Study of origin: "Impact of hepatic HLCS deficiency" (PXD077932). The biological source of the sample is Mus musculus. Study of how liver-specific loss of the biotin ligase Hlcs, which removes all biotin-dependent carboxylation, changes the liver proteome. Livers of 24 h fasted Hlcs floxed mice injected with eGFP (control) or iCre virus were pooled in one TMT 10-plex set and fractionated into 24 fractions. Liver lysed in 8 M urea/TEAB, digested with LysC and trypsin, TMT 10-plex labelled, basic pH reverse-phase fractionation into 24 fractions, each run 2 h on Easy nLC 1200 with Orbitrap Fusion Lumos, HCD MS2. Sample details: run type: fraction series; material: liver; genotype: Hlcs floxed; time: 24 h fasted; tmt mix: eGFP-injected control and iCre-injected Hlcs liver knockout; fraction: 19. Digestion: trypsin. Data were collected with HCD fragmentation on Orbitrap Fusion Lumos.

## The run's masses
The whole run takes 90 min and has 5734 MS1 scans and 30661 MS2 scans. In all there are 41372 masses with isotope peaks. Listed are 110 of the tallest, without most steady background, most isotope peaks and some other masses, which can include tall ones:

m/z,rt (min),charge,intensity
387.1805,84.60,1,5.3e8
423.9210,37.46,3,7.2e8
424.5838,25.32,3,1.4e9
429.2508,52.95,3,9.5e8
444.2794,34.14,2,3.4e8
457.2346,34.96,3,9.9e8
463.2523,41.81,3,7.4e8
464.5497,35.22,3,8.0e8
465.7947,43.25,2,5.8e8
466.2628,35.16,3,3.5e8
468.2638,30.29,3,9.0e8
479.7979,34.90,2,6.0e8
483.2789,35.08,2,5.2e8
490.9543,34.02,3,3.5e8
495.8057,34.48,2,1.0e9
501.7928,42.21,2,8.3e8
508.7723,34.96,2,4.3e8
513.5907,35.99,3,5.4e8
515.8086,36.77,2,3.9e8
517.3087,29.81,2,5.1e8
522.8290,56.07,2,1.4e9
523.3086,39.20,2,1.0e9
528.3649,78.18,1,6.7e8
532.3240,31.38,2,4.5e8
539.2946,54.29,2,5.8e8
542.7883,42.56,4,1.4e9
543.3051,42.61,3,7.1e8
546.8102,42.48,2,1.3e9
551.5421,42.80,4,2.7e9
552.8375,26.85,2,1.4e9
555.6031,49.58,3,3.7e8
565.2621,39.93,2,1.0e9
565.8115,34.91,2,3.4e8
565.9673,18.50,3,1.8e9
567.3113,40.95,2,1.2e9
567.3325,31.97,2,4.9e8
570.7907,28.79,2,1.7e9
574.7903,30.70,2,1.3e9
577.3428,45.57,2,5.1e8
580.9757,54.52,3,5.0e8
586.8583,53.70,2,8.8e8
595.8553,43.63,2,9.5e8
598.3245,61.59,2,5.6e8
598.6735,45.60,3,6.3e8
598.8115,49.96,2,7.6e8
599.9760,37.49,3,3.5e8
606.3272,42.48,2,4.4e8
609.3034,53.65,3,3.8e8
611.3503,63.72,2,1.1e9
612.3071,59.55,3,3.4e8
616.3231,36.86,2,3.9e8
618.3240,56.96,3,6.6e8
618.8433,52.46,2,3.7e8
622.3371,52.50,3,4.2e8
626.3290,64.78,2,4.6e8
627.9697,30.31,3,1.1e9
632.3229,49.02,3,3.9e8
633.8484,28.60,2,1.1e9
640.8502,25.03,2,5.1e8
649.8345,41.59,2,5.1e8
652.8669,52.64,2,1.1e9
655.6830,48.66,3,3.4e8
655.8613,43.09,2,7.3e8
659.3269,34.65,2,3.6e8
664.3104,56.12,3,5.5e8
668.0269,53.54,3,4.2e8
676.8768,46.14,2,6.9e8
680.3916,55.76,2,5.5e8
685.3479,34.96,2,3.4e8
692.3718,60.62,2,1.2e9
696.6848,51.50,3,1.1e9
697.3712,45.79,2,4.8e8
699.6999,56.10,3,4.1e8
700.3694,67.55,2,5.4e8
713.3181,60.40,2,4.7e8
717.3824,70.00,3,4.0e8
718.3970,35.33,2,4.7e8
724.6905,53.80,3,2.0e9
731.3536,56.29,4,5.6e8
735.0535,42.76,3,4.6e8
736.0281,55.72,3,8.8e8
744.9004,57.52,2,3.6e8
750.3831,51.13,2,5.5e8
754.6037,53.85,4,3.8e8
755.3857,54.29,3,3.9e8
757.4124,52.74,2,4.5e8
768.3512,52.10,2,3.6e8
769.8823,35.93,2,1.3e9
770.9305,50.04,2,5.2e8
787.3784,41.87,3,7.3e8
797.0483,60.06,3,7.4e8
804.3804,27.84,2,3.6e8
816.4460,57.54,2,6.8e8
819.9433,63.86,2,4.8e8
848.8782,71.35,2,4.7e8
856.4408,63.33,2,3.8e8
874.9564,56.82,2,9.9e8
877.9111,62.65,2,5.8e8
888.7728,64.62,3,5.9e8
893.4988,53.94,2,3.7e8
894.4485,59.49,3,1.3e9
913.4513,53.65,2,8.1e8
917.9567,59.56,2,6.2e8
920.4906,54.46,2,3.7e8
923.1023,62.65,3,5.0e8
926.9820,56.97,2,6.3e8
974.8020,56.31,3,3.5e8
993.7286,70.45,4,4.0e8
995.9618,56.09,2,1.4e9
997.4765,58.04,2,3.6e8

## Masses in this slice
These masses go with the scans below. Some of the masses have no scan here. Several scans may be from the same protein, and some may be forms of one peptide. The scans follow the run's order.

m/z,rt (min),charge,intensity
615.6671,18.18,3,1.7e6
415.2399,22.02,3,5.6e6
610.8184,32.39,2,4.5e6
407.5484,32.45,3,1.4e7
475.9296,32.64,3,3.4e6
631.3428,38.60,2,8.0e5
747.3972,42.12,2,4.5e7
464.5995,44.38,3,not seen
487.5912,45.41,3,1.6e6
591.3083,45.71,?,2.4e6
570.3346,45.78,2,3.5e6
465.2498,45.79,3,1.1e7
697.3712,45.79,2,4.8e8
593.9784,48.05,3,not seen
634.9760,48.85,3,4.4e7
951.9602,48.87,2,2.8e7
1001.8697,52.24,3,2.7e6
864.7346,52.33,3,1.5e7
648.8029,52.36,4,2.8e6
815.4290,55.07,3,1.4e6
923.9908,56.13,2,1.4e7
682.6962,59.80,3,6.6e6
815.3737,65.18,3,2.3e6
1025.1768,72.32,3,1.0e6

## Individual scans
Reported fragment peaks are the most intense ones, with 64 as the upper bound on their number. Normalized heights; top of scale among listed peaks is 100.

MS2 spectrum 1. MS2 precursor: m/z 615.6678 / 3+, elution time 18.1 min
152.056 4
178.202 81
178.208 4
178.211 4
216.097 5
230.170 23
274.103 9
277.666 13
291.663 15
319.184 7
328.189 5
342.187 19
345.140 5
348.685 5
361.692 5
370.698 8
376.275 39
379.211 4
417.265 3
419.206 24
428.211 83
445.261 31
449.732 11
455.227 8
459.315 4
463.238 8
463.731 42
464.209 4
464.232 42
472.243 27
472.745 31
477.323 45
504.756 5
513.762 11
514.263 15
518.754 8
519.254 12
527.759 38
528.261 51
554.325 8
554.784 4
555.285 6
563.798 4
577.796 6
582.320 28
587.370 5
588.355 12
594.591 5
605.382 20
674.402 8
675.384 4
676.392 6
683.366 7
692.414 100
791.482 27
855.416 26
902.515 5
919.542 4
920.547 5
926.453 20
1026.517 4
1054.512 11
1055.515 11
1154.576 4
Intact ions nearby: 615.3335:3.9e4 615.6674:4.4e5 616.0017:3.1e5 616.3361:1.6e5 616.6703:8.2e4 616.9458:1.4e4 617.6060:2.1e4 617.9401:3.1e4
Explained peaks: 376.275 y1+ +K[TMT6plex], 477.323 y2+ +T, 605.382 y3+ +Q, 692.414 y4+ +S, 791.482 y5+ +V, 919.542 y6+ +Q, 445.261 b2+ +[TMT6plex]-SQ, 582.320 b3+ +H, 291.663 b3++, 683.366 b4+ +T, 342.187 b4++, 370.698 b5++ +G, 855.416 b6+ +N[Deamidated], 428.211 b6++, 926.453 b7+ +A, 463.731 b7++, 1054.512 b8+ +Q, 527.759 b8++, 459.315 y2-H2O+, 587.370 y3-H2O+, 588.355 y3-NH3+, 674.402 y4-H2O+, 675.384 y4-NH3+, 902.515 y6-NH3+, 361.692 b5-H2O++, 419.206 b6-H2O++, 518.754 b8-H2O++, 417.265 a2+, 554.325 a3+, 1026.517 a8+, 216.097 internal SQ, 274.103 internal TGN[Deamidated], 345.140 internal TGN[Deamidated]A, 230.170 intact tag, 464.232 b7++ isotope, 1055.515 b8+ isotope
Candidates:
#1 [TMT6plex]-SQHTGN[Deamidated]AQVSQTK[TMT6plex] [secure, 99%]

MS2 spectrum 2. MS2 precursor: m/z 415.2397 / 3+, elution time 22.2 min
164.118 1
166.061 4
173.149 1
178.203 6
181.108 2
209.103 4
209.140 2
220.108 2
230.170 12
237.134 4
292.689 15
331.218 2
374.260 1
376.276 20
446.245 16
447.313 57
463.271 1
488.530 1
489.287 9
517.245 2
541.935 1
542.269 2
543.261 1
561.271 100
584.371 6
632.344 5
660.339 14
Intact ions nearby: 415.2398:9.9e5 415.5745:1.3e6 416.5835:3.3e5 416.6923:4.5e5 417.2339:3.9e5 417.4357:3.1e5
Explained peaks: 376.276 y1+ +K[TMT6plex], 447.313 y2+ +A, 584.371 y3+ +H, 292.689 y3++, 331.218 b1+ +[TMT6plex]-T, 446.245 b2+ +D, 561.271 b3+ +D, 660.339 b4+ +V, 543.261 b3-H2O+, 632.344 a4+, 181.108 internal HA-CO, 209.103 internal HA, 209.140 internal VH-CO, 237.134 internal VH, 230.170 intact tag
Candidates:
#1 [TMT6plex]-TDDVHAK[TMT6plex] [secure, 99%]

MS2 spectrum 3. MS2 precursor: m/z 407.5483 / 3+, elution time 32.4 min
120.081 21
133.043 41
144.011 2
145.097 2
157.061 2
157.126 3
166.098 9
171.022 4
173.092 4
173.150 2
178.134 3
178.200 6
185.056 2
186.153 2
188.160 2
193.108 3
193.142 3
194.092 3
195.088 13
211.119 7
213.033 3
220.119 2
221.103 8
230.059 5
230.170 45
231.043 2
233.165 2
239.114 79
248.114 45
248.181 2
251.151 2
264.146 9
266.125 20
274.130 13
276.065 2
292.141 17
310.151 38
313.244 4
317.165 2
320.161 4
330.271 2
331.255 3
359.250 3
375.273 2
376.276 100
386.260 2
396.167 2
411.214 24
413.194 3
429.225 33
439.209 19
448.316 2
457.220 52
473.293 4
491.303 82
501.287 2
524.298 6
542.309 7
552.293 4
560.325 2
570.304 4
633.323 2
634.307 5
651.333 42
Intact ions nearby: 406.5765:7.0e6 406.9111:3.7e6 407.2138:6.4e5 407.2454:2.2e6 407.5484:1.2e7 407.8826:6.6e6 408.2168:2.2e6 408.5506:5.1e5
Explained peaks: 376.276 y1+ +K[TMT6plex], 491.303 y2+ +D, 651.333 y3+ +C[Carbamidomethyl], 239.114 b2+ +HT, 310.151 b3+ +A, 457.220 b4+ +F, 570.304 b5+ +I, 359.250 y1-NH3+, 473.293 y2-H2O+, 633.323 y3-H2O+, 634.307 y3-NH3+, 317.165 y3-H2O++, 221.103 b2-H2O+, 292.141 b3-H2O+, 439.209 b4-H2O+, 552.293 b5-H2O+, 211.119 a2+, 429.225 a4+, 542.309 a5+, 145.097 internal TA-CO, 173.092 internal TA, 276.065 internal C[Carbamidomethyl]D, 320.161 internal TAF, 120.081 imm F, 133.043 imm C(cam), 230.170 intact tag
Candidates:
#1 HTAFIC[Carbamidomethyl]DK[TMT6plex] [secure, 99%]

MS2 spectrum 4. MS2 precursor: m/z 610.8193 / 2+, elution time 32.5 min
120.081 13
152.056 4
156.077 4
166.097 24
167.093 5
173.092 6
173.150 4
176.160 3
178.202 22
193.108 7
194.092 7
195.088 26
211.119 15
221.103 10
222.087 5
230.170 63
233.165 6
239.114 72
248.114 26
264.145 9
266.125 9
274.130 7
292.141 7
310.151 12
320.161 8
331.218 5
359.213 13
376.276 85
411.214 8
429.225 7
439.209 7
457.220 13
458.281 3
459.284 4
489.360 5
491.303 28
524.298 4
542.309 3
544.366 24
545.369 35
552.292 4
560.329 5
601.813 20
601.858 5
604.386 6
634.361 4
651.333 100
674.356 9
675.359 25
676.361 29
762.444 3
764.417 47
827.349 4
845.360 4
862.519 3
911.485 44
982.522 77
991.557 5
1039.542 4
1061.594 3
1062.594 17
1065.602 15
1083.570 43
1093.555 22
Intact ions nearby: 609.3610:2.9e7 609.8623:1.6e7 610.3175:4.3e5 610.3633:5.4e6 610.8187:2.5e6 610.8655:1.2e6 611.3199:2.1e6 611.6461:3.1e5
The same neutral mass as scan 3, in a different charge state and at about the same time. The peaks in common include that scan's b2+, b3+, b4+, y1+, y2+ and y3+.
Explained peaks: 376.276 y1+ +K[TMT6plex], 491.303 y2+ +D, 651.333 y3+ +C[Carbamidomethyl], 764.417 y4+ +I, 911.485 y5+ +F, 982.522 y6+ +A, 1083.570 y7+ +T, 239.114 b2+ +HT, 310.151 b3+ +A, 457.220 b4+ +F, 845.360 b7+ +IC[Carbamidomethyl]D, 221.103 b2-H2O+, 292.141 b3-H2O+, 439.209 b4-H2O+, 552.292 b5-H2O+, 827.349 b7-H2O+, 211.119 a2+, 429.225 a4+, 601.813 prec-H2O++, 173.092 internal TA, 320.161 internal TAF, 120.081 imm F, 230.170 intact tag
Candidates:
#1 HTAFIC[Carbamidomethyl]DK[TMT6plex] [secure, 99%]

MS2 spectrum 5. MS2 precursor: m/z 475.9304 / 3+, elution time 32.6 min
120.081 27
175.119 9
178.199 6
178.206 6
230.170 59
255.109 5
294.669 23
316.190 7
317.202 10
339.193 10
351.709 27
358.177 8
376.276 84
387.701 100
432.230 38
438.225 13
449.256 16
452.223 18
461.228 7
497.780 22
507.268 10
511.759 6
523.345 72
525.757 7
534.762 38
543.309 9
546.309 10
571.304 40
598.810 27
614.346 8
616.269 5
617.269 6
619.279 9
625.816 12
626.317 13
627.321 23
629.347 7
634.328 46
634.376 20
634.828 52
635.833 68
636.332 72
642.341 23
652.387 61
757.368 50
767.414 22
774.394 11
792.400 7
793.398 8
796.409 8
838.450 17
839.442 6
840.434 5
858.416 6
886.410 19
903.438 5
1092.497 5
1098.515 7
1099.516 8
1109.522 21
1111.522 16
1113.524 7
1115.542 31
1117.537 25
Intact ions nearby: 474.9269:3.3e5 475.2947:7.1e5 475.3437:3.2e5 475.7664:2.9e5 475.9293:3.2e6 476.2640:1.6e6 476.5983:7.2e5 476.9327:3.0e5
Explained peaks: 376.276 y1+ +K[TMT6plex], 523.345 y2+ +F, 652.387 y3+ +E, 767.414 y4+ +D, 838.450 y5+ +A, 497.780 y6++ +R, 317.202 b1+ +[TMT6plex]-S, 432.230 b2+ +D, 294.669 b3++ +R, 774.394 b5+ +AD, 387.701 b5++, 903.438 b6+ +E, 452.223 b6++, 525.757 b7++ +F, 634.376 y3-H2O+, 571.304 b3-NH3+, 642.341 b4-NH3+, 757.368 b5-NH3+, 886.410 b6-NH3+, 120.081 imm F, 230.170 intact tag
Candidates:
#1 [TMT6plex]-SDRADEFK[TMT6plex] [secure, 99%]

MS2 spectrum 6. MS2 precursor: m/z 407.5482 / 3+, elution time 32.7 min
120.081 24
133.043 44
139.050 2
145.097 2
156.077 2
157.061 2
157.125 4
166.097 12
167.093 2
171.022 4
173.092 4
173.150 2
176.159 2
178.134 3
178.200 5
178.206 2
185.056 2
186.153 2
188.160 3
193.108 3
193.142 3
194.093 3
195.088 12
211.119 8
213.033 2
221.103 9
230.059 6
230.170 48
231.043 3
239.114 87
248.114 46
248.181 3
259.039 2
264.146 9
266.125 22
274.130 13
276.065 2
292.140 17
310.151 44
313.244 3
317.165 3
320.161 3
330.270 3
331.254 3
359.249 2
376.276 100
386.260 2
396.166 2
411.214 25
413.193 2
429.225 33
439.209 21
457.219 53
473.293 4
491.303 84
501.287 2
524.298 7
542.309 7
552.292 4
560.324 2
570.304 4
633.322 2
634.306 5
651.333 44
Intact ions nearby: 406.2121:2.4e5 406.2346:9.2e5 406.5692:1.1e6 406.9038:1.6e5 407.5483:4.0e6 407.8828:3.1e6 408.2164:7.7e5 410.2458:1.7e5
Same precursor as scan 3 and at about the same time. Recurring here: scan 3's b2+, b3+, b4+, b5+, y1+, y2+ and y3+.
Explained peaks: 376.276 y1+ +K[TMT6plex], 491.303 y2+ +D, 651.333 y3+ +C[Carbamidomethyl], 239.114 b2+ +HT, 310.151 b3+ +A, 457.219 b4+ +F, 570.304 b5+ +I, 359.249 y1-NH3+, 473.293 y2-H2O+, 633.322 y3-H2O+, 634.306 y3-NH3+, 317.165 y3-H2O++, 221.103 b2-H2O+, 292.140 b3-H2O+, 439.209 b4-H2O+, 552.292 b5-H2O+, 211.119 a2+, 429.225 a4+, 542.309 a5+, 145.097 internal TA-CO, 173.092 internal TA, 276.065 internal C[Carbamidomethyl]D, 320.161 internal TAF, 120.081 imm F, 133.043 imm C(cam), 230.170 intact tag
Candidates:
#1 HTAFIC[Carbamidomethyl]DK[TMT6plex] [secure, 99%]

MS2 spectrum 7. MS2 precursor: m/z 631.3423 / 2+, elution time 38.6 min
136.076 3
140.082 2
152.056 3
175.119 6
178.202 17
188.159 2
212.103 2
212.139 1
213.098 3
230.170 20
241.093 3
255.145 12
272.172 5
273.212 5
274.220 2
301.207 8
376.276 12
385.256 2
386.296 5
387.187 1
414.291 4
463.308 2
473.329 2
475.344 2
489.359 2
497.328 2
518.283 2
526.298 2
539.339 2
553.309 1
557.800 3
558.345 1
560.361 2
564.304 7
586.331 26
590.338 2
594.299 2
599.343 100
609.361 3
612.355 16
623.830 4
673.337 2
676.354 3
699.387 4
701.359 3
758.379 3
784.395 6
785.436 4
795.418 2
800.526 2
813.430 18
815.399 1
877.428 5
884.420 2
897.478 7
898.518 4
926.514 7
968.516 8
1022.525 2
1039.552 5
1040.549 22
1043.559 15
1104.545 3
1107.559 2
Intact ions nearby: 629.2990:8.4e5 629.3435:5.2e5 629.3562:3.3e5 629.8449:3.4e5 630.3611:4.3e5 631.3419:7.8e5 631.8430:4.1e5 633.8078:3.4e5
Explained peaks: 175.119 y1+ +R, 272.172 y2+ +P, 385.256 y3+ +L, 586.331 y5+ +SN, 701.359 y6+ +D, 301.207 b1+ +[TMT6plex]-A, 414.291 b2+ +L, 676.354 b4+ +M[Oxidation]D, 877.428 b6+ +SN, 255.145 y2-NH3+, 784.395 y7-CH4SO+, 897.478 y8-CH4SO+, 497.328 b3-CH4SO+, 612.355 b4-CH4SO+, 699.387 b5-CH4SO+, 813.430 b6-CH4SO+, 926.514 b7-CH4SO+, 273.212 a1+, 386.296 a2+, 599.343 prec-CH4SO++, 230.170 intact tag
Candidates:
#1 [TMT6plex]-ALM[Oxidation]DSNLPR [secure, 99%]

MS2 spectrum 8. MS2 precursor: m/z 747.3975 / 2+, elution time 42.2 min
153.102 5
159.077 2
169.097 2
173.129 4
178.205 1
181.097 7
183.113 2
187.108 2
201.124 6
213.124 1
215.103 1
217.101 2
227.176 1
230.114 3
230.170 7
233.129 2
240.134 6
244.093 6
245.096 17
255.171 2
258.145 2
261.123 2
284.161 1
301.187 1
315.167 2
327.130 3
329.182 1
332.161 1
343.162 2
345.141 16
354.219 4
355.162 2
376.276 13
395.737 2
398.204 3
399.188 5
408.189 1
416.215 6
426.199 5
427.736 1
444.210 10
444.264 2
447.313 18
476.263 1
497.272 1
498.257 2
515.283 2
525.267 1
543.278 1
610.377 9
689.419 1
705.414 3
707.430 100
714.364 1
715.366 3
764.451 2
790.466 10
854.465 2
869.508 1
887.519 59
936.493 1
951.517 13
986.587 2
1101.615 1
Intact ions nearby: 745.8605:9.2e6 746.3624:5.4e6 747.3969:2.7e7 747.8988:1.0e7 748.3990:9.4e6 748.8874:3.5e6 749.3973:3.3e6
Explained peaks: 376.276 y1+ +K[TMT6plex], 447.313 y2+ +A, 610.377 y3+ +Y, 707.430 y4+ +P, 854.465 y5+ +M[Oxidation], 951.517 y6+ +P, 476.263 y6++, 201.124 b2+ +VT, 258.145 b3+ +G, 329.182 b4+ +A, 444.210 b5+ +D, 543.278 b6+ +V, 689.419 y4-H2O+, 790.466 y5-CH4SO+, 887.519 y6-CH4SO+, 444.264 y6-CH4SO++, 986.587 y7-CH4SO+, 1101.615 y8-CH4SO+, 183.113 b2-H2O+, 240.134 b3-H2O+, 426.199 b5-H2O+, 525.267 b6-H2O+, 173.129 a2+, 301.187 a4+, 416.215 a5+, 515.283 a6+, 159.077 internal TG, 187.108 internal DV-CO, 215.103 internal DV, 217.101 internal PM[Oxidation]-CO, 230.114 internal TGA, 233.129 internal PY-CO, 244.093 internal GAD, 245.096 internal PM[Oxidation], 261.123 internal PY, 332.161 internal PYA, 343.162 internal GADV, 345.141 internal TGAD, 230.170 intact tag
Candidates:
#1 VTGADVPM[Oxidation]PYAK[TMT6plex] [secure, 99%]

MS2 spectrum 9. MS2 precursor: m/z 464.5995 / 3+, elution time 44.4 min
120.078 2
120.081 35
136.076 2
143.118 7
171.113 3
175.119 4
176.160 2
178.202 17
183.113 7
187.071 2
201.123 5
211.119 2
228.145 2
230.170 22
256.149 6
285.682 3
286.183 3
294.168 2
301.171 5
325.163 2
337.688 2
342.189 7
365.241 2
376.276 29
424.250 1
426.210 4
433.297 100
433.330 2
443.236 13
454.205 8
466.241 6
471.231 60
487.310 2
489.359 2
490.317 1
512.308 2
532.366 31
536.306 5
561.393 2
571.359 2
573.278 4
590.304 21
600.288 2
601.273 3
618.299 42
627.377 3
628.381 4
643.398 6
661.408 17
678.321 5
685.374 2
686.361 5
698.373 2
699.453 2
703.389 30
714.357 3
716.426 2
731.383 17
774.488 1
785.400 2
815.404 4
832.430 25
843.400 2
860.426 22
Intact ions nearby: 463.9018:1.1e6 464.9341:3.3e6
Explained peaks: 376.276 y1+ +K[TMT6plex], 433.297 y2+ +G, 532.366 y3+ +V, 661.408 y4+ +E, 774.488 y5+ +L, 228.145 b2+ +RA, 342.189 b3+ +N, 471.231 b4+ +E, 618.299 b5+ +F, 731.383 b6+ +L, 860.426 b7+ +E, 643.398 y4-H2O+, 211.119 b2-NH3+, 325.163 b3-NH3+, 454.205 b4-NH3+, 600.288 b5-H2O+, 601.273 b5-NH3+, 714.357 b6-NH3+, 843.400 b7-NH3+, 443.236 a4+, 590.304 a5+, 703.389 a6+, 832.430 a7+, 120.081 imm F, 230.170 intact tag
Candidates:
#1 RANEFLEVGK[TMT6plex] [secure, 99%]

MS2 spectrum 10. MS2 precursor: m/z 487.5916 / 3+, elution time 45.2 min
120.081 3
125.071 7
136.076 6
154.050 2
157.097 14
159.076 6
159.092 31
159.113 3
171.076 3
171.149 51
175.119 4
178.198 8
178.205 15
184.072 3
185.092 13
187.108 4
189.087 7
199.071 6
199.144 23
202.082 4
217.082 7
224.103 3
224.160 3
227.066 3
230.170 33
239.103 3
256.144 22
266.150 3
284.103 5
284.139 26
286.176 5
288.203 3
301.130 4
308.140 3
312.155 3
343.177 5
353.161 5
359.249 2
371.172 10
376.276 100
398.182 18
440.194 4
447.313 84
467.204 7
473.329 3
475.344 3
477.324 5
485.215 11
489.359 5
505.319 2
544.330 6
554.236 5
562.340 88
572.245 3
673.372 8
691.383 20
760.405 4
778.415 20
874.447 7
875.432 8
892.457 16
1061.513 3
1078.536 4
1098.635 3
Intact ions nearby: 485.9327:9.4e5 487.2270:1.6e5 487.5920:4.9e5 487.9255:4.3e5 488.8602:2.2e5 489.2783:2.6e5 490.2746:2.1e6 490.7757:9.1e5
Explained peaks: 376.276 y1+ +K[TMT6plex], 447.313 y2+ +A, 224.160 y2++, 562.340 y3+ +D, 691.383 y4+ +E, 778.415 y5+ +S, 892.457 y6+ +N, 1078.536 y7+ +W, 199.144 b2+ +VV, 286.176 b3+ +S, 359.249 y1-NH3+, 544.330 y3-H2O+, 673.372 y4-H2O+, 760.405 y5-H2O+, 874.447 y6-H2O+, 875.432 y6-NH3+, 1061.513 y7-NH3+, 171.149 a2+, 157.097 internal SP-CO, 159.113 internal VS-CO, 184.072 internal NS-H2O, 185.092 internal SP, 187.108 internal VS, 189.087 internal SE-CO, 199.071 internal SE-H2O, 202.082 internal NS, 217.082 internal SE, 256.144 internal PW-CO, 284.139 internal PW, 301.130 internal WN, 353.161 internal SPW-H2O, 371.172 internal SPW, 398.182 internal PWN, 485.215 internal SPWN, 159.092 imm W, 230.170 intact tag
Candidates:
#1 VVSPWNSEDAK[TMT6plex] [secure, 99%]

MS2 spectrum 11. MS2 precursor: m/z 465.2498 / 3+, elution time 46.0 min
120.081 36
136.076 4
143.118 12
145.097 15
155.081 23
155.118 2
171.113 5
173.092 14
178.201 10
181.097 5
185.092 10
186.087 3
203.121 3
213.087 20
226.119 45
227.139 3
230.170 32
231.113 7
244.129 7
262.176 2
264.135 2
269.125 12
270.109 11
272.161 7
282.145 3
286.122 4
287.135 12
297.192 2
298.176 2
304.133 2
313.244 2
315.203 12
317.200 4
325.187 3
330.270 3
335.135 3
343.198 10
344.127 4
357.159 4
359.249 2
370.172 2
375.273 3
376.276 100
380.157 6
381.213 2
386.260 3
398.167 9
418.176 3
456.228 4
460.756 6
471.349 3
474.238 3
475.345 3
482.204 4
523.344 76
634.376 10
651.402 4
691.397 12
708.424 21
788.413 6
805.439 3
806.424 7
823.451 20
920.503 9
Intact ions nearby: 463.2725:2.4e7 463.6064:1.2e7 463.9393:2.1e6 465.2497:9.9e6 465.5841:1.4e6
Explained peaks: 376.276 y1+ +K[TMT6plex], 523.344 y2+ +F, 262.176 y2++, 651.402 y3+ +Q, 708.424 y4+ +G, 823.451 y5+ +D, 920.503 y6+ +P, 460.756 y6++, 173.092 b2+ +AT, 244.129 b3+ +A, 343.198 b4+ +V, 474.238 b5+ +M, 359.249 y1-NH3+, 634.376 y3-NH3+, 691.397 y4-NH3+, 805.439 y5-H2O+, 806.424 y5-NH3+, 155.081 b2-H2O+, 226.119 b3-H2O+, 325.187 b4-H2O+, 456.228 b5-H2O+, 145.097 a2+, 315.203 a4+, 143.118 internal AV-CO, 171.113 internal AV, 185.092 internal PD-CO, 186.087 internal GQ, 213.087 internal PD, 270.109 internal PDG, 272.161 internal TAV, 344.127 internal MPD, 398.167 internal PDGQ, 120.081 imm F, 230.170 intact tag
Candidates:
#1 ATAVMPDGQFK[TMT6plex] [secure, 99%]

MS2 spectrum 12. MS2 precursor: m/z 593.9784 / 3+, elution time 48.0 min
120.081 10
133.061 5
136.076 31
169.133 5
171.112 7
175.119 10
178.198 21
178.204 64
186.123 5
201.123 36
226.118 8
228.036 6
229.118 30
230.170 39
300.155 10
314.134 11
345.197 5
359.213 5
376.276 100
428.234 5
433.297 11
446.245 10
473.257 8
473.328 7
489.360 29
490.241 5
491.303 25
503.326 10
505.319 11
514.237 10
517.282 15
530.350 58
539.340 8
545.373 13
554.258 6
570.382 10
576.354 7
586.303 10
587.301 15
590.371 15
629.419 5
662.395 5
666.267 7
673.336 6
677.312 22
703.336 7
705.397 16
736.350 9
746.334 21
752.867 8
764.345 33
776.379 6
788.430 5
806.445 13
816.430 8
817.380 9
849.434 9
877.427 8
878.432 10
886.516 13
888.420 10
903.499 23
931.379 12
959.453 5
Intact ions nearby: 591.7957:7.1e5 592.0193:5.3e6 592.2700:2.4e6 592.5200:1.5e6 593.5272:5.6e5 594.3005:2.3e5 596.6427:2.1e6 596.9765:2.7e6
Explained peaks: 376.276 y1+ +K[TMT6plex], 491.303 y2+ +D, 590.371 y3+ +V, 705.397 y4+ +D, 806.445 y5+ +T, 903.499 y6+ +P, 359.213 b1+ +[TMT6plex]-E, 446.245 b2+ +S, 517.282 b3+ +A, 677.312 b4+ +C[Carbamidomethyl], 764.345 b5+ +S, 877.427 b6+ +L, 788.430 y5-H2O+, 428.234 b2-H2O+, 746.334 b5-H2O+, 736.350 a5+, 849.434 a6+, 314.134 internal PTD, 230.170 intact tag
Candidates:
#1 [TMT6plex]-ESAC[Carbamidomethyl]SLPTDVDK[TMT6plex] [secure, 99%]

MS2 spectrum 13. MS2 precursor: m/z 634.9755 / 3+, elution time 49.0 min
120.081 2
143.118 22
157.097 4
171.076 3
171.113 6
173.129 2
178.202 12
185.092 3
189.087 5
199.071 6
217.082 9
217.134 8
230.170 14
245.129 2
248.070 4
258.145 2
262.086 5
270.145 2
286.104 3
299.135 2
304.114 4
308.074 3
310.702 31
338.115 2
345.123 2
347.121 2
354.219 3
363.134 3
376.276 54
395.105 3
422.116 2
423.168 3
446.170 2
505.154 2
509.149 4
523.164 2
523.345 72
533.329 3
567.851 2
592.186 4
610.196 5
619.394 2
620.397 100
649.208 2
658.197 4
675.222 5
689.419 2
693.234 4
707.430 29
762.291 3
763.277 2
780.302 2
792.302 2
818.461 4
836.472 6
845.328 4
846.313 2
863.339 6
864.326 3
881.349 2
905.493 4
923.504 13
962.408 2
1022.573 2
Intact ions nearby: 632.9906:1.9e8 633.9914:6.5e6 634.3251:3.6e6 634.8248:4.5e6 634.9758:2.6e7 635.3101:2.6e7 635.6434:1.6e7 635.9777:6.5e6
Explained peaks: 376.276 y1+ +K[TMT6plex], 523.345 y2+ +F, 620.397 y3+ +P, 310.702 y3++, 707.430 y4+ +S, 354.219 y4++, 836.472 y5+ +E, 923.504 y6+ +S, 1022.573 y7+ +V, 171.113 b2+ +GI, 258.145 b3+ +S, 780.302 b7+, 881.349 b8+ +T, 689.419 y4-H2O+, 818.461 y5-H2O+, 905.493 y6-H2O+, 762.291 b7-H2O+, 763.277 b7-NH3+, 863.339 b8-H2O+, 864.326 b8-NH3+, 962.408 b9-H2O+, 143.118 a2+, 157.097 internal SP-CO, 185.092 internal SP, 189.087 internal SE-CO, 199.071 internal SE-H2O, 217.082 internal SE, 217.134 internal PF-CO, 245.129 internal PF, 248.070 internal SC[Carbamidomethyl], 262.086 internal M[Oxidation]N, 286.104 internal SES-H2O, 304.114 internal SES, 308.074 internal C[Carbamidomethyl]M[Oxidation], 345.123 internal M[Oxidation]NT-H2O, 363.134 internal M[Oxidation]NT, 395.105 internal SC[Carbamidomethyl]M[Oxidation], 422.116 internal C[Carbamidomethyl]M[Oxidation]N, 509.149 internal SC[Carbamidomethyl]M[Oxidation]N, 523.164 internal C[Carbamidomethyl]M[Oxidation]NT, 120.081 imm F, 230.170 intact tag
Candidates:
#1 GISC[Carbamidomethyl]M[Oxidation]NTTVSESPFK[TMT6plex] [secure, 99%]

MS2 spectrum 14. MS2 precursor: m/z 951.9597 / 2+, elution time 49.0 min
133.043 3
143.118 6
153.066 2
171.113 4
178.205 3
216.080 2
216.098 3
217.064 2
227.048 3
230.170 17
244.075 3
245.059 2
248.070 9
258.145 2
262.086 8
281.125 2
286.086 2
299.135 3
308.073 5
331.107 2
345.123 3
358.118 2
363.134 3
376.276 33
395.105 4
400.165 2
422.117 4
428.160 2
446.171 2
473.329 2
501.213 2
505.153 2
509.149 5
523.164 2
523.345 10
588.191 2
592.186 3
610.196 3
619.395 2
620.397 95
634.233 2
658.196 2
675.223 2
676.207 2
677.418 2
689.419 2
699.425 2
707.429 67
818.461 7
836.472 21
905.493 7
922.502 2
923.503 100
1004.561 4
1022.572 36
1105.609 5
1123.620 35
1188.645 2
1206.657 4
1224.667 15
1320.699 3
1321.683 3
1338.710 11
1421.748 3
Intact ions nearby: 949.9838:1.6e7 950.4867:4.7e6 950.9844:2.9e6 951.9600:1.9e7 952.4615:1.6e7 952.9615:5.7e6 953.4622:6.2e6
The same neutral mass as scan 13, in a different charge state and at about the same time. Recurring here: that scan's b3+, y1+, y2+, y3+, y4+, y5+, y6+ and y7+.
Explained peaks: 376.276 y1+ +K[TMT6plex], 523.345 y2+ +F, 620.397 y3+ +P, 707.429 y4+ +S, 836.472 y5+ +E, 923.503 y6+ +S, 1022.572 y7+ +V, 1123.620 y8+ +T, 1224.667 y9+ +T, 1338.710 y10+ +N, 171.113 b2+ +GI, 258.145 b3+ +S, 689.419 y4-H2O+, 818.461 y5-H2O+, 905.493 y6-H2O+, 1004.561 y7-H2O+, 1105.609 y8-H2O+, 1206.657 y9-H2O+, 1320.699 y10-H2O+, 1321.683 y10-NH3+, 1421.748 y11-CH4SO+, 400.165 b4-H2O+, 501.213 b5-CH4SO+, 143.118 a2+, 216.098 internal NT, 248.070 internal SC[Carbamidomethyl], 262.086 internal M[Oxidation]N, 308.073 internal C[Carbamidomethyl]M[Oxidation], 345.123 internal M[Oxidation]NT-H2O, 363.134 internal M[Oxidation]NT, 395.105 internal SC[Carbamidomethyl]M[Oxidation], 422.117 internal C[Carbamidomethyl]M[Oxidation]N, 509.149 internal SC[Carbamidomethyl]M[Oxidation]N, 523.164 internal C[Carbamidomethyl]M[Oxidation]NT, 133.043 imm C(cam), 230.170 intact tag
Candidates:
#1 GISC[Carbamidomethyl]M[Oxidation]NTTVSESPFK[TMT6plex] [secure, 99%]

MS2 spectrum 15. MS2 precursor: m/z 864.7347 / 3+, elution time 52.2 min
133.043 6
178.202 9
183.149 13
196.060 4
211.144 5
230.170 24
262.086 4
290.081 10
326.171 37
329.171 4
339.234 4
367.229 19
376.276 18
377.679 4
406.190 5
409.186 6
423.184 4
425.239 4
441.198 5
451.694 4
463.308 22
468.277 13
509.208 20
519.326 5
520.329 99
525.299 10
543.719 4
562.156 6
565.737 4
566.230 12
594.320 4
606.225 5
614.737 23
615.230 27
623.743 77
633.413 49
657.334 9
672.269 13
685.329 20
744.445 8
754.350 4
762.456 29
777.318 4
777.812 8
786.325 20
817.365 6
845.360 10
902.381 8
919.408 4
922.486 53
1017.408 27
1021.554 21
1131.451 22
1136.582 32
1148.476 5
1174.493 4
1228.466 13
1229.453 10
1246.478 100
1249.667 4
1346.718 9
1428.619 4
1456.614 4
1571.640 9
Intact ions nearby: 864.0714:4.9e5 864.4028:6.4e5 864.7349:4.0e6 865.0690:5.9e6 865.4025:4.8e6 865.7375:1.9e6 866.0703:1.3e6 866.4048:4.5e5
Explained peaks: 376.276 y1+ +K[TMT6plex], 463.308 y2+ +S, 520.329 y3+ +G, 633.413 y4+ +I, 762.456 y5+ +E, 922.486 y6+ +C[Carbamidomethyl], 1021.554 y7+ +V, 1136.582 y8+ +D, 1249.667 y9+ +I, 1346.718 y10+ +P, 367.229 b1+ +[TMT6plex]-H, 468.277 b2+ +T, 525.299 b3+ +G, 685.329 b4+ +C[Carbamidomethyl], 845.360 b5+ +C[Carbamidomethyl], 423.184 b5++, 902.381 b6+ +G, 451.694 b6++, 1017.408 b7+ +D, 509.208 b7++, 1131.451 b8+ +N, 566.230 b8++, 1246.478 b9+ +D, 623.743 b9++, 672.269 b10++ +P, 1456.614 b11+ +I, 1571.640 b12+ +D, 786.325 b12++, 744.445 y5-H2O+, 1228.466 b9-H2O+, 1229.453 b9-NH3+, 614.737 b9-H2O++, 615.230 b9-NH3++, 777.318 b12-H2O++, 777.812 b12-NH3++, 339.234 a1+, 657.334 a4+, 817.365 a5+, 1428.619 a11+, 183.149 internal PI-CO, 211.144 internal PI, 262.086 internal C[Carbamidomethyl]E-CO, 290.081 internal C[Carbamidomethyl]E, 326.171 internal DPI, 425.239 internal PIDV, 441.198 internal DPID, 133.043 imm C(cam), 230.170 intact tag
Candidates:
#1 [TMT6plex]-HTGC[Carbamidomethyl]C[Carbamidomethyl]GDNDPIDVC[Carbamidomethyl]EIGSK[TMT6plex] [secure, 99%]

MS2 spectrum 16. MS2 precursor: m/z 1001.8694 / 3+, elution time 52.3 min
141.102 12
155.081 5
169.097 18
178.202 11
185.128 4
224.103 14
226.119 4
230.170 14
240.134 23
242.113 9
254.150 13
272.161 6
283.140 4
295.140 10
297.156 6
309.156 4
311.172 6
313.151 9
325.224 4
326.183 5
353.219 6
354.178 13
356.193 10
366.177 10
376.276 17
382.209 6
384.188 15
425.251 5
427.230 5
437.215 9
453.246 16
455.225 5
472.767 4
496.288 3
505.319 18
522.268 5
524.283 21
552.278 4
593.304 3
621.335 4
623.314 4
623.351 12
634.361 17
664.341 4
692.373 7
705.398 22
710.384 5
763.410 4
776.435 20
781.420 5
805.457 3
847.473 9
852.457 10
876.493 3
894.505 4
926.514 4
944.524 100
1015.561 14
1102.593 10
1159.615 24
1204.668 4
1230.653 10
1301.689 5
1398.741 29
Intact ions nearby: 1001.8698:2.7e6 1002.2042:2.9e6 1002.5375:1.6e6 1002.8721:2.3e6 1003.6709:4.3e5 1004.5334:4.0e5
Explained peaks: 376.276 y1+ +K[TMT6plex], 505.319 y2+ +E, 634.361 y3+ +E, 705.398 y4+ +A, 776.435 y5+ +A, 847.473 y6+ +A, 944.524 y7+ +P, 472.767 y7++, 1015.561 y8+ +A, 1102.593 y9+ +S, 1159.615 y10+ +G, 1230.653 y11+ +A, 1301.689 y12+ +A, 1398.741 y13+ +P, 185.128 b2+ +LA, 272.161 b3+ +S, 894.505 b11+, 926.514 y7-H2O+, 254.150 b3-H2O+, 353.219 b4-H2O+, 805.457 b10-H2O+, 876.493 b11-H2O+, 1204.668 b15-H2O+, 141.102 internal PA-CO, 155.081 internal PG, 169.097 internal PA, 224.103 internal PGS-H2O, 226.119 internal PAG, 240.134 internal AAP, 242.113 internal PGS, 283.140 internal PAGG, 297.156 internal AAPG, 311.172 internal AAPA, 313.151 internal APGS, 354.178 internal PAGGA, 384.188 internal PGSAA, 453.246 internal PAGGAV, 455.225 internal PAAGSA, 230.170 intact tag
Candidates:
#1 LASVPAGGAVAVSAAPGSAAPAAGSAPAAAEEK[TMT6plex] [secure, 99%]

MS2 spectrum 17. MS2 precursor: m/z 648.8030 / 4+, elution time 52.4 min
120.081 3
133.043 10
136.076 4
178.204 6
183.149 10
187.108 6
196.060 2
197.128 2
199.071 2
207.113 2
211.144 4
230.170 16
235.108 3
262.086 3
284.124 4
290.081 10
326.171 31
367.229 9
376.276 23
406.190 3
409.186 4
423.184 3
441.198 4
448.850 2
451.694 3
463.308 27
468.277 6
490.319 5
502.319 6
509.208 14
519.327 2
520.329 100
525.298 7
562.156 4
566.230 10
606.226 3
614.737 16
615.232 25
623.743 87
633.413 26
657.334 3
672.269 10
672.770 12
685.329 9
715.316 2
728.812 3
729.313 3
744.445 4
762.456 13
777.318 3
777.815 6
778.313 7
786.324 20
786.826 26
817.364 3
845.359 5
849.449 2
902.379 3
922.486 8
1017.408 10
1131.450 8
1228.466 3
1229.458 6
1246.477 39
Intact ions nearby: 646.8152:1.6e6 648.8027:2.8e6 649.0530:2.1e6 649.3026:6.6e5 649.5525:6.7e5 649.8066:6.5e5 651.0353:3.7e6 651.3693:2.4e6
The same neutral mass as scan 15, in a different charge state and at about the same time. Shared peaks include scan 15's b10++, b12++, y1+, y2+, y3+, y4+, y5+ and y6+.
Explained peaks: 376.276 y1+ +K[TMT6plex], 463.308 y2+ +S, 520.329 y3+ +G, 633.413 y4+ +I, 762.456 y5+ +E, 922.486 y6+ +C[Carbamidomethyl], 367.229 b1+ +[TMT6plex]-H, 468.277 b2+ +T, 525.298 b3+ +G, 685.329 b4+ +C[Carbamidomethyl], 845.359 b5+ +C[Carbamidomethyl], 423.184 b5++, 902.379 b6+ +G, 451.694 b6++, 1017.408 b7+ +D, 509.208 b7++, 1131.450 b8+ +N, 566.230 b8++, 1246.477 b9+ +D, 623.743 b9++, 672.269 b10++ +P, 728.812 b11++ +I, 786.324 b12++ +D, 502.319 y3-H2O+, 744.445 y5-H2O+, 1228.466 b9-H2O+, 1229.458 b9-NH3+, 614.737 b9-H2O++, 615.232 b9-NH3++, 777.318 b12-H2O++, 777.815 b12-NH3++, 657.334 a4+, 817.364 a5+, 183.149 internal PI-CO, 211.144 internal PI, 262.086 internal C[Carbamidomethyl]E-CO, 290.081 internal C[Carbamidomethyl]E, 326.171 internal DPI, 441.198 internal DPID, 133.043 imm C(cam), 230.170 intact tag, 672.770 b10++ isotope, 729.313 b11++ isotope, 778.313 b12-NH3++ isotope, 786.826 b12++ isotope
Candidates:
#1 [TMT6plex]-HTGC[Carbamidomethyl]C[Carbamidomethyl]GDNDPIDVC[Carbamidomethyl]EIGSK[TMT6plex] [secure, 99%]

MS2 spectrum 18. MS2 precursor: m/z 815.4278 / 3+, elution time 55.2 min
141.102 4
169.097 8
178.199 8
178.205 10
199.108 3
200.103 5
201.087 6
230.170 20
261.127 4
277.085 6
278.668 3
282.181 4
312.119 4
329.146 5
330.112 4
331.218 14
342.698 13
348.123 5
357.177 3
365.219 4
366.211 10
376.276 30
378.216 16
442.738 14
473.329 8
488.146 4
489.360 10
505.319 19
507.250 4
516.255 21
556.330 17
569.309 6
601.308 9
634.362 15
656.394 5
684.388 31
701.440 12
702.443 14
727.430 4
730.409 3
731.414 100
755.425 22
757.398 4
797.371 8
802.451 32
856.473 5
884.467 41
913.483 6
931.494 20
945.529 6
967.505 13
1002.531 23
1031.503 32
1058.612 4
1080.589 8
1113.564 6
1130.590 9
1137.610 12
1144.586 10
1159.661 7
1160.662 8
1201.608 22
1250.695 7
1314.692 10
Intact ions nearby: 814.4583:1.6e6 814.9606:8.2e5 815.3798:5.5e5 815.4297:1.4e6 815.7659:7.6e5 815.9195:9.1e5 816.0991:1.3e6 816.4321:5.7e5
Explained peaks: 376.276 y1+ +K[TMT6plex], 505.319 y2+ +E, 634.362 y3+ +E, 731.414 y4+ +P, 366.211 y4++, 802.451 y5+ +A, 931.494 y6+ +E, 1002.531 y7+ +A, 1130.590 y8+ +Q, 331.218 b1+ +[TMT6plex]-T, 556.330 b3+ +PQ, 684.388 b4+ +Q, 755.425 b5+ +A, 884.467 b6+ +E, 1031.503 b7+ +M[Oxidation], 1144.586 b8+ +L, 1201.608 b9+ +G, 1314.692 b10+ +L, 913.483 y6-H2O+, 1113.564 y8-NH3+, 967.505 b7-CH4SO+, 1080.589 b8-CH4SO+, 1137.610 b9-CH4SO+, 1250.695 b10-CH4SO+, 656.394 a4+, 727.430 a5+, 856.473 a6+, 141.102 internal AP-CO, 169.097 internal AP, 200.103 internal QA, 201.087 internal AE, 261.127 internal M[Oxidation]L, 277.085 internal EM[Oxidation], 329.146 internal QAE, 330.112 internal AEM[Oxidation]-H2O, 348.123 internal AEM[Oxidation], 230.170 intact tag
Candidates:
#1 [TMT6plex]-TPQQAEM[Oxidation]LGLQAEAPEEK[TMT6plex] [secure, 99%]

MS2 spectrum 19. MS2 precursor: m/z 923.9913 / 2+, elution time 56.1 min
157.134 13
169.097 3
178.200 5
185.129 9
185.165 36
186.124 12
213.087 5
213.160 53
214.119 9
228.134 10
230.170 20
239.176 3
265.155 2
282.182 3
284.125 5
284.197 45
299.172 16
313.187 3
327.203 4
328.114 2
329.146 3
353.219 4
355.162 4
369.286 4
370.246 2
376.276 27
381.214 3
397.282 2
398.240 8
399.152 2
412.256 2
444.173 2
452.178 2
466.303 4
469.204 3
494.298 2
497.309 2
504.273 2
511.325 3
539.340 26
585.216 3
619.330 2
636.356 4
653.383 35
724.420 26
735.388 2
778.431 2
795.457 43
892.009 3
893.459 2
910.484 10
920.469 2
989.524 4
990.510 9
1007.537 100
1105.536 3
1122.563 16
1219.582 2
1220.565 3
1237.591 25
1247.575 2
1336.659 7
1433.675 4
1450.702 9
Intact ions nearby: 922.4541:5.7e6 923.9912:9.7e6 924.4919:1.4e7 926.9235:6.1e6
Explained peaks: 376.276 y1+ +K[TMT6plex], 539.340 y2+ +Y, 653.383 y3+ +N, 724.420 y4+ +A, 795.457 y5+ +A, 910.484 y6+ +D, 1007.537 y7+ +P, 504.273 y7++, 1122.563 y8+ +D, 1237.591 y9+ +D, 1336.659 y10+ +V, 1450.702 y11+ +N, 213.160 b2+ +VI, 284.197 b3+ +A, 397.282 b4+ +I, 511.325 b5+ +N, 636.356 y3-NH3+, 778.431 y5-NH3+, 893.459 y6-NH3+, 989.524 y7-H2O+, 990.510 y7-NH3+, 1219.582 y9-H2O+, 1220.565 y9-NH3+, 1433.675 y11-NH3+, 494.298 b5-NH3+, 920.469 b9-NH3+, 185.165 a2+, 369.286 a4+, 157.134 internal IA-CO, 185.129 internal IA, 186.124 internal NV-CO, 213.087 internal DP, 214.119 internal NV, 228.134 internal IN, 284.125 internal PDA, 299.172 internal AIN, 327.203 internal INV, 328.114 internal DDP, 329.146 internal NVD, 355.162 internal PDAA, 398.240 internal AINV, 399.152 internal DPDA, 412.256 internal IAIN, 444.173 internal NVDD, 469.204 internal PDAAN, 230.170 intact tag
Candidates:
#1 VIAINVDDPDAANYK[TMT6plex] [secure, 99%]

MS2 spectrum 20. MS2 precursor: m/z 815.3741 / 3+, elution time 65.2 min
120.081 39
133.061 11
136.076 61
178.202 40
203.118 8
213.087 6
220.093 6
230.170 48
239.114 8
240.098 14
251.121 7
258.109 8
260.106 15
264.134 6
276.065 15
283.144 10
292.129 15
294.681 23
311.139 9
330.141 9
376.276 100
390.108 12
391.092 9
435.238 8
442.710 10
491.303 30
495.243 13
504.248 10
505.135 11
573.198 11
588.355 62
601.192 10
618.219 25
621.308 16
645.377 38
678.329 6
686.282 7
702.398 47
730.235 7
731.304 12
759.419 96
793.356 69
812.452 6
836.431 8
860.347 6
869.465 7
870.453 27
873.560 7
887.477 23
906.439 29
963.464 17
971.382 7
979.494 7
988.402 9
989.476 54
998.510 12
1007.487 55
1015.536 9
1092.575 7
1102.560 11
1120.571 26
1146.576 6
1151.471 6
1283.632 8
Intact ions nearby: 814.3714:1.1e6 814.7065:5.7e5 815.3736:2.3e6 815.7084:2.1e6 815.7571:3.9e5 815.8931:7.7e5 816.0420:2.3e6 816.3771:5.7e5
Explained peaks: 376.276 y1+ +K[TMT6plex], 491.303 y2+ +D, 588.355 y3+ +P, 294.681 y3++, 645.377 y4+ +G, 702.398 y5+ +G, 759.419 y6+ +G, 887.477 y7+ +Q, 1015.536 y8+ +Q, 1146.576 y9+ +M, 618.219 b5+, 731.304 b6+ +L, 860.347 b7+ +E, 988.402 b8+ +Q, 1151.471 b9+ +Y, 869.465 y7-H2O+, 870.453 y7-NH3+, 435.238 y7-H2O++, 998.510 y8-NH3+, 601.192 b5-NH3+, 971.382 b8-NH3+, 213.087 internal PD, 240.098 internal EQ-H2O, 258.109 internal EQ, 260.106 internal MQ, 264.134 internal QY-CO, 276.065 internal DC[Carbamidomethyl], 283.144 internal YF-CO, 292.129 internal QY, 311.139 internal YF, 390.108 internal C[Carbamidomethyl]DN, 391.092 internal DC[Carbamidomethyl]D, 505.135 internal DC[Carbamidomethyl]DN, 120.081 imm F, 136.076 imm Y, 230.170 intact tag
Candidates:
#1 IDC[Carbamidomethyl]DNLEQYFMQQGGGPDK[TMT6plex] [secure, 99%]

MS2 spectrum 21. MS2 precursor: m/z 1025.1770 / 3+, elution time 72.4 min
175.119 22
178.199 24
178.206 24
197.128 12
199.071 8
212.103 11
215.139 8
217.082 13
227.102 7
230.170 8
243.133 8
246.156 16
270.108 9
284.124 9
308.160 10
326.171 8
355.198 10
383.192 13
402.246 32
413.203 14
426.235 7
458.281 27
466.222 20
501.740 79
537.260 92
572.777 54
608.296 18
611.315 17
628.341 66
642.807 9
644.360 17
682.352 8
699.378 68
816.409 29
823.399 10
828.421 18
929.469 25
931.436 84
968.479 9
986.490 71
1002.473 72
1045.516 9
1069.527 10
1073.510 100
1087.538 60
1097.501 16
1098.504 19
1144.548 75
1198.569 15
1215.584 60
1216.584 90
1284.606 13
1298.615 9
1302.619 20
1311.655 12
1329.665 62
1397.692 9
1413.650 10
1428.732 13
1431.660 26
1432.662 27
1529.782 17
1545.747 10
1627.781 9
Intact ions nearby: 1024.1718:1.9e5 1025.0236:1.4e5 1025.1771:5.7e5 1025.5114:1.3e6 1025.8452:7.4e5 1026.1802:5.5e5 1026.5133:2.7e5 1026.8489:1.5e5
Explained peaks: 175.119 y1+ +R, 246.156 y2+ +A, 402.246 y4+ +GV, 628.341 y6+ +PE, 699.378 y7+ +A, 828.421 y8+ +E, 929.469 y9+ +T, 986.490 y10+ +G, 1087.538 y11+ +T, 1216.584 y12+ +E, 1329.665 y13+ +L, 1428.732 y14+ +V, 1529.782 y15+ +T, 458.281 b2+ +[TMT6plex]-ID, 644.360 b3+ +W, 816.409 b5+ +GD, 931.436 b6+ +D, 1002.473 b7+ +A, 1073.510 b8+ +A, 1144.548 b9+ +A, 1215.584 b10+ +A, 1302.619 b11+ +S, 1431.660 b12+ +E, 611.315 y6-NH3+, 682.352 y7-NH3+, 968.479 y10-H2O+, 1069.527 y11-H2O+, 1198.569 y12-H2O+, 1311.655 y13-H2O+, 1284.606 b11-H2O+, 1413.650 b12-H2O+, 1627.781 b14-H2O+, 1045.516 a8+, 197.128 internal IT-H2O, 199.071 internal SE-H2O, 215.139 internal IT, 217.082 internal SE, 227.102 internal PE, 243.133 internal EI, 284.124 internal PEG, 383.192 internal PEGV, 230.170 intact tag, 1432.662 b12+ isotope
Candidates:
#1 [TMT6plex]-IDWGDDAAAASEITVLETGTEAPEGVAR [secure, 99%]

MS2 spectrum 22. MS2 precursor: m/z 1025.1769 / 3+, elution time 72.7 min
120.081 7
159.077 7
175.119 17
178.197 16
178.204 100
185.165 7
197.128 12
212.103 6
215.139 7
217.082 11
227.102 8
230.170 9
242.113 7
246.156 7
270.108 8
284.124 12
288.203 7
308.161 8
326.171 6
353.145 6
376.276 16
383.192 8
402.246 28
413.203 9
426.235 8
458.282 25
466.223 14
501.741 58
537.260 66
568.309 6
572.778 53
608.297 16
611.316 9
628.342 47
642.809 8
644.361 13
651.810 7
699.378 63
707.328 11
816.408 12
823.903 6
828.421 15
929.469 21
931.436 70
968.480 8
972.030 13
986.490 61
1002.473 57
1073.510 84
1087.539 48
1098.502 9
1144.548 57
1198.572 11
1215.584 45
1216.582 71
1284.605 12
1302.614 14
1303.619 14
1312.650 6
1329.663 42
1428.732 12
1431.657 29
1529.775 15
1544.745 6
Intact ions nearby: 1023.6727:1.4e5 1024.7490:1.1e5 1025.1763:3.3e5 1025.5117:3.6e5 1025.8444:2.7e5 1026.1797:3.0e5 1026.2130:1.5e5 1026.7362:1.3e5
The same precursor as scan 21 and at about the same time. The peaks in common include that scan's y8+, y9+, y10+, y11+, y12+, y13+, y14+ and y15+.
Explained peaks: 175.119 y1+ +R, 246.156 y2+ +A, 402.246 y4+ +GV, 628.342 y6+ +PE, 699.378 y7+ +A, 828.421 y8+ +E, 929.469 y9+ +T, 986.490 y10+ +G, 1087.539 y11+ +T, 1216.582 y12+ +E, 1329.663 y13+ +L, 1428.732 y14+ +V, 1529.775 y15+ +T, 458.282 b2+ +[TMT6plex]-ID, 644.361 b3+ +W, 816.408 b5+ +GD, 931.436 b6+ +D, 1002.473 b7+ +A, 1073.510 b8+ +A, 1144.548 b9+ +A, 1215.584 b10+ +A, 1302.614 b11+ +S, 1431.657 b12+ +E, 1544.745 b13+ +I, 611.316 y6-NH3+, 968.480 y10-H2O+, 1198.572 y12-H2O+, 1284.605 b11-H2O+, 159.077 internal AS, 197.128 internal IT-H2O, 215.139 internal IT, 217.082 internal SE, 227.102 internal PE, 284.124 internal PEG, 383.192 internal PEGV, 230.170 intact tag, 1303.619 b11+ isotope
Candidates:
#1 [TMT6plex]-IDWGDDAAAASEITVLETGTEAPEGVAR [secure, 99%]

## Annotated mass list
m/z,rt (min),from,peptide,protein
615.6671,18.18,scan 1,[TMT6plex]-SQHTGN[Deamidated]AQVSQTK[TMT6plex],Ddx1
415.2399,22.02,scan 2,[TMT6plex]-TDDVHAK[TMT6plex],Ddx1
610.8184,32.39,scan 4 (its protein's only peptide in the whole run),HTAFIC[Carbamidomethyl]DK[TMT6plex],Ppcs (rests on one peptide)
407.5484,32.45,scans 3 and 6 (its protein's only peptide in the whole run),HTAFIC[Carbamidomethyl]DK[TMT6plex],Ppcs (rests on one peptide)
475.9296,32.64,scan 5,[TMT6plex]-SDRADEFK[TMT6plex],Prdx1
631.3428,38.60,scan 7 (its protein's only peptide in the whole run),[TMT6plex]-ALM[Oxidation]DSNLPR,Htt (rests on one peptide)
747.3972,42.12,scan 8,VTGADVPM[Oxidation]PYAK[TMT6plex],Pdhb
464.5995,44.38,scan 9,RANEFLEVGK[TMT6plex],Eif3a
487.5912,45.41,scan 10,VVSPWNSEDAK[TMT6plex],Pdhb
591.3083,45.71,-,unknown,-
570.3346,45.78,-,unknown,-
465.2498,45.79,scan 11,ATAVMPDGQFK[TMT6plex],Prdx1
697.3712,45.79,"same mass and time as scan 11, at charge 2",ATAVMPDGQFK[TMT6plex],Prdx1
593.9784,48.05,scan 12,[TMT6plex]-ESAC[Carbamidomethyl]SLPTDVDK[TMT6plex],Ppa1
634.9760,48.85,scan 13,GISC[Carbamidomethyl]M[Oxidation]NTTVSESPFK[TMT6plex],Ppa1
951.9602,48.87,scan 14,GISC[Carbamidomethyl]M[Oxidation]NTTVSESPFK[TMT6plex],Ppa1
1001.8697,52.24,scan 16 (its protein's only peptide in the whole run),LASVPAGGAVAVSAAPGSAAPAAGSAPAAAEEK[TMT6plex],Rplp2 (rests on one peptide)
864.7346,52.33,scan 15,[TMT6plex]-HTGC[Carbamidomethyl]C[Carbamidomethyl]GDNDPIDVC[Carbamidomethyl]EIGSK[TMT6plex],Ppa1
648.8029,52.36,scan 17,[TMT6plex]-HTGC[Carbamidomethyl]C[Carbamidomethyl]GDNDPIDVC[Carbamidomethyl]EIGSK[TMT6plex],Ppa1
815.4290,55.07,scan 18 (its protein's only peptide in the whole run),[TMT6plex]-TPQQAEM[Oxidation]LGLQAEAPEEK[TMT6plex],Zpr1 (rests on one peptide)
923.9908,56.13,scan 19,VIAINVDDPDAANYK[TMT6plex],Ppa1
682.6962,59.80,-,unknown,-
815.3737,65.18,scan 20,IDC[Carbamidomethyl]DNLEQYFMQQGGGPDK[TMT6plex],Ddx1
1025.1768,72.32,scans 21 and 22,[TMT6plex]-IDWGDDAAAASEITVLETGTEAPEGVAR,Cdk5rap3

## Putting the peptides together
- Scans 1, 2 and 20: 3 peptides of ATP-dependent RNA helicase DDX1 (Ddx1, Q91VR5). These scans cover residues 269-281, 466-472 and 517-535 of its 740 residues.
- Scans 5 and 11: 2 peptides of Peroxiredoxin-1 (Prdx1, P35700). These scans cover residues 17-27 and 60-67 of its 199 residues.
- Scans 8 and 10: 2 peptides of Pyruvate dehydrogenase E1 component subunit beta, mitochondrial (Pdhb, Q9D051). These scans cover residues 174-184 and 325-336 of its 359 residues.
- Scans 12, 13, 14, 15, 17 and 19: 4 peptides of Inorganic pyrophosphatase (Ppa1, Q9D819). These scans cover residues 110-128, 156-170, 239-253 and 271-282 of its 289 residues.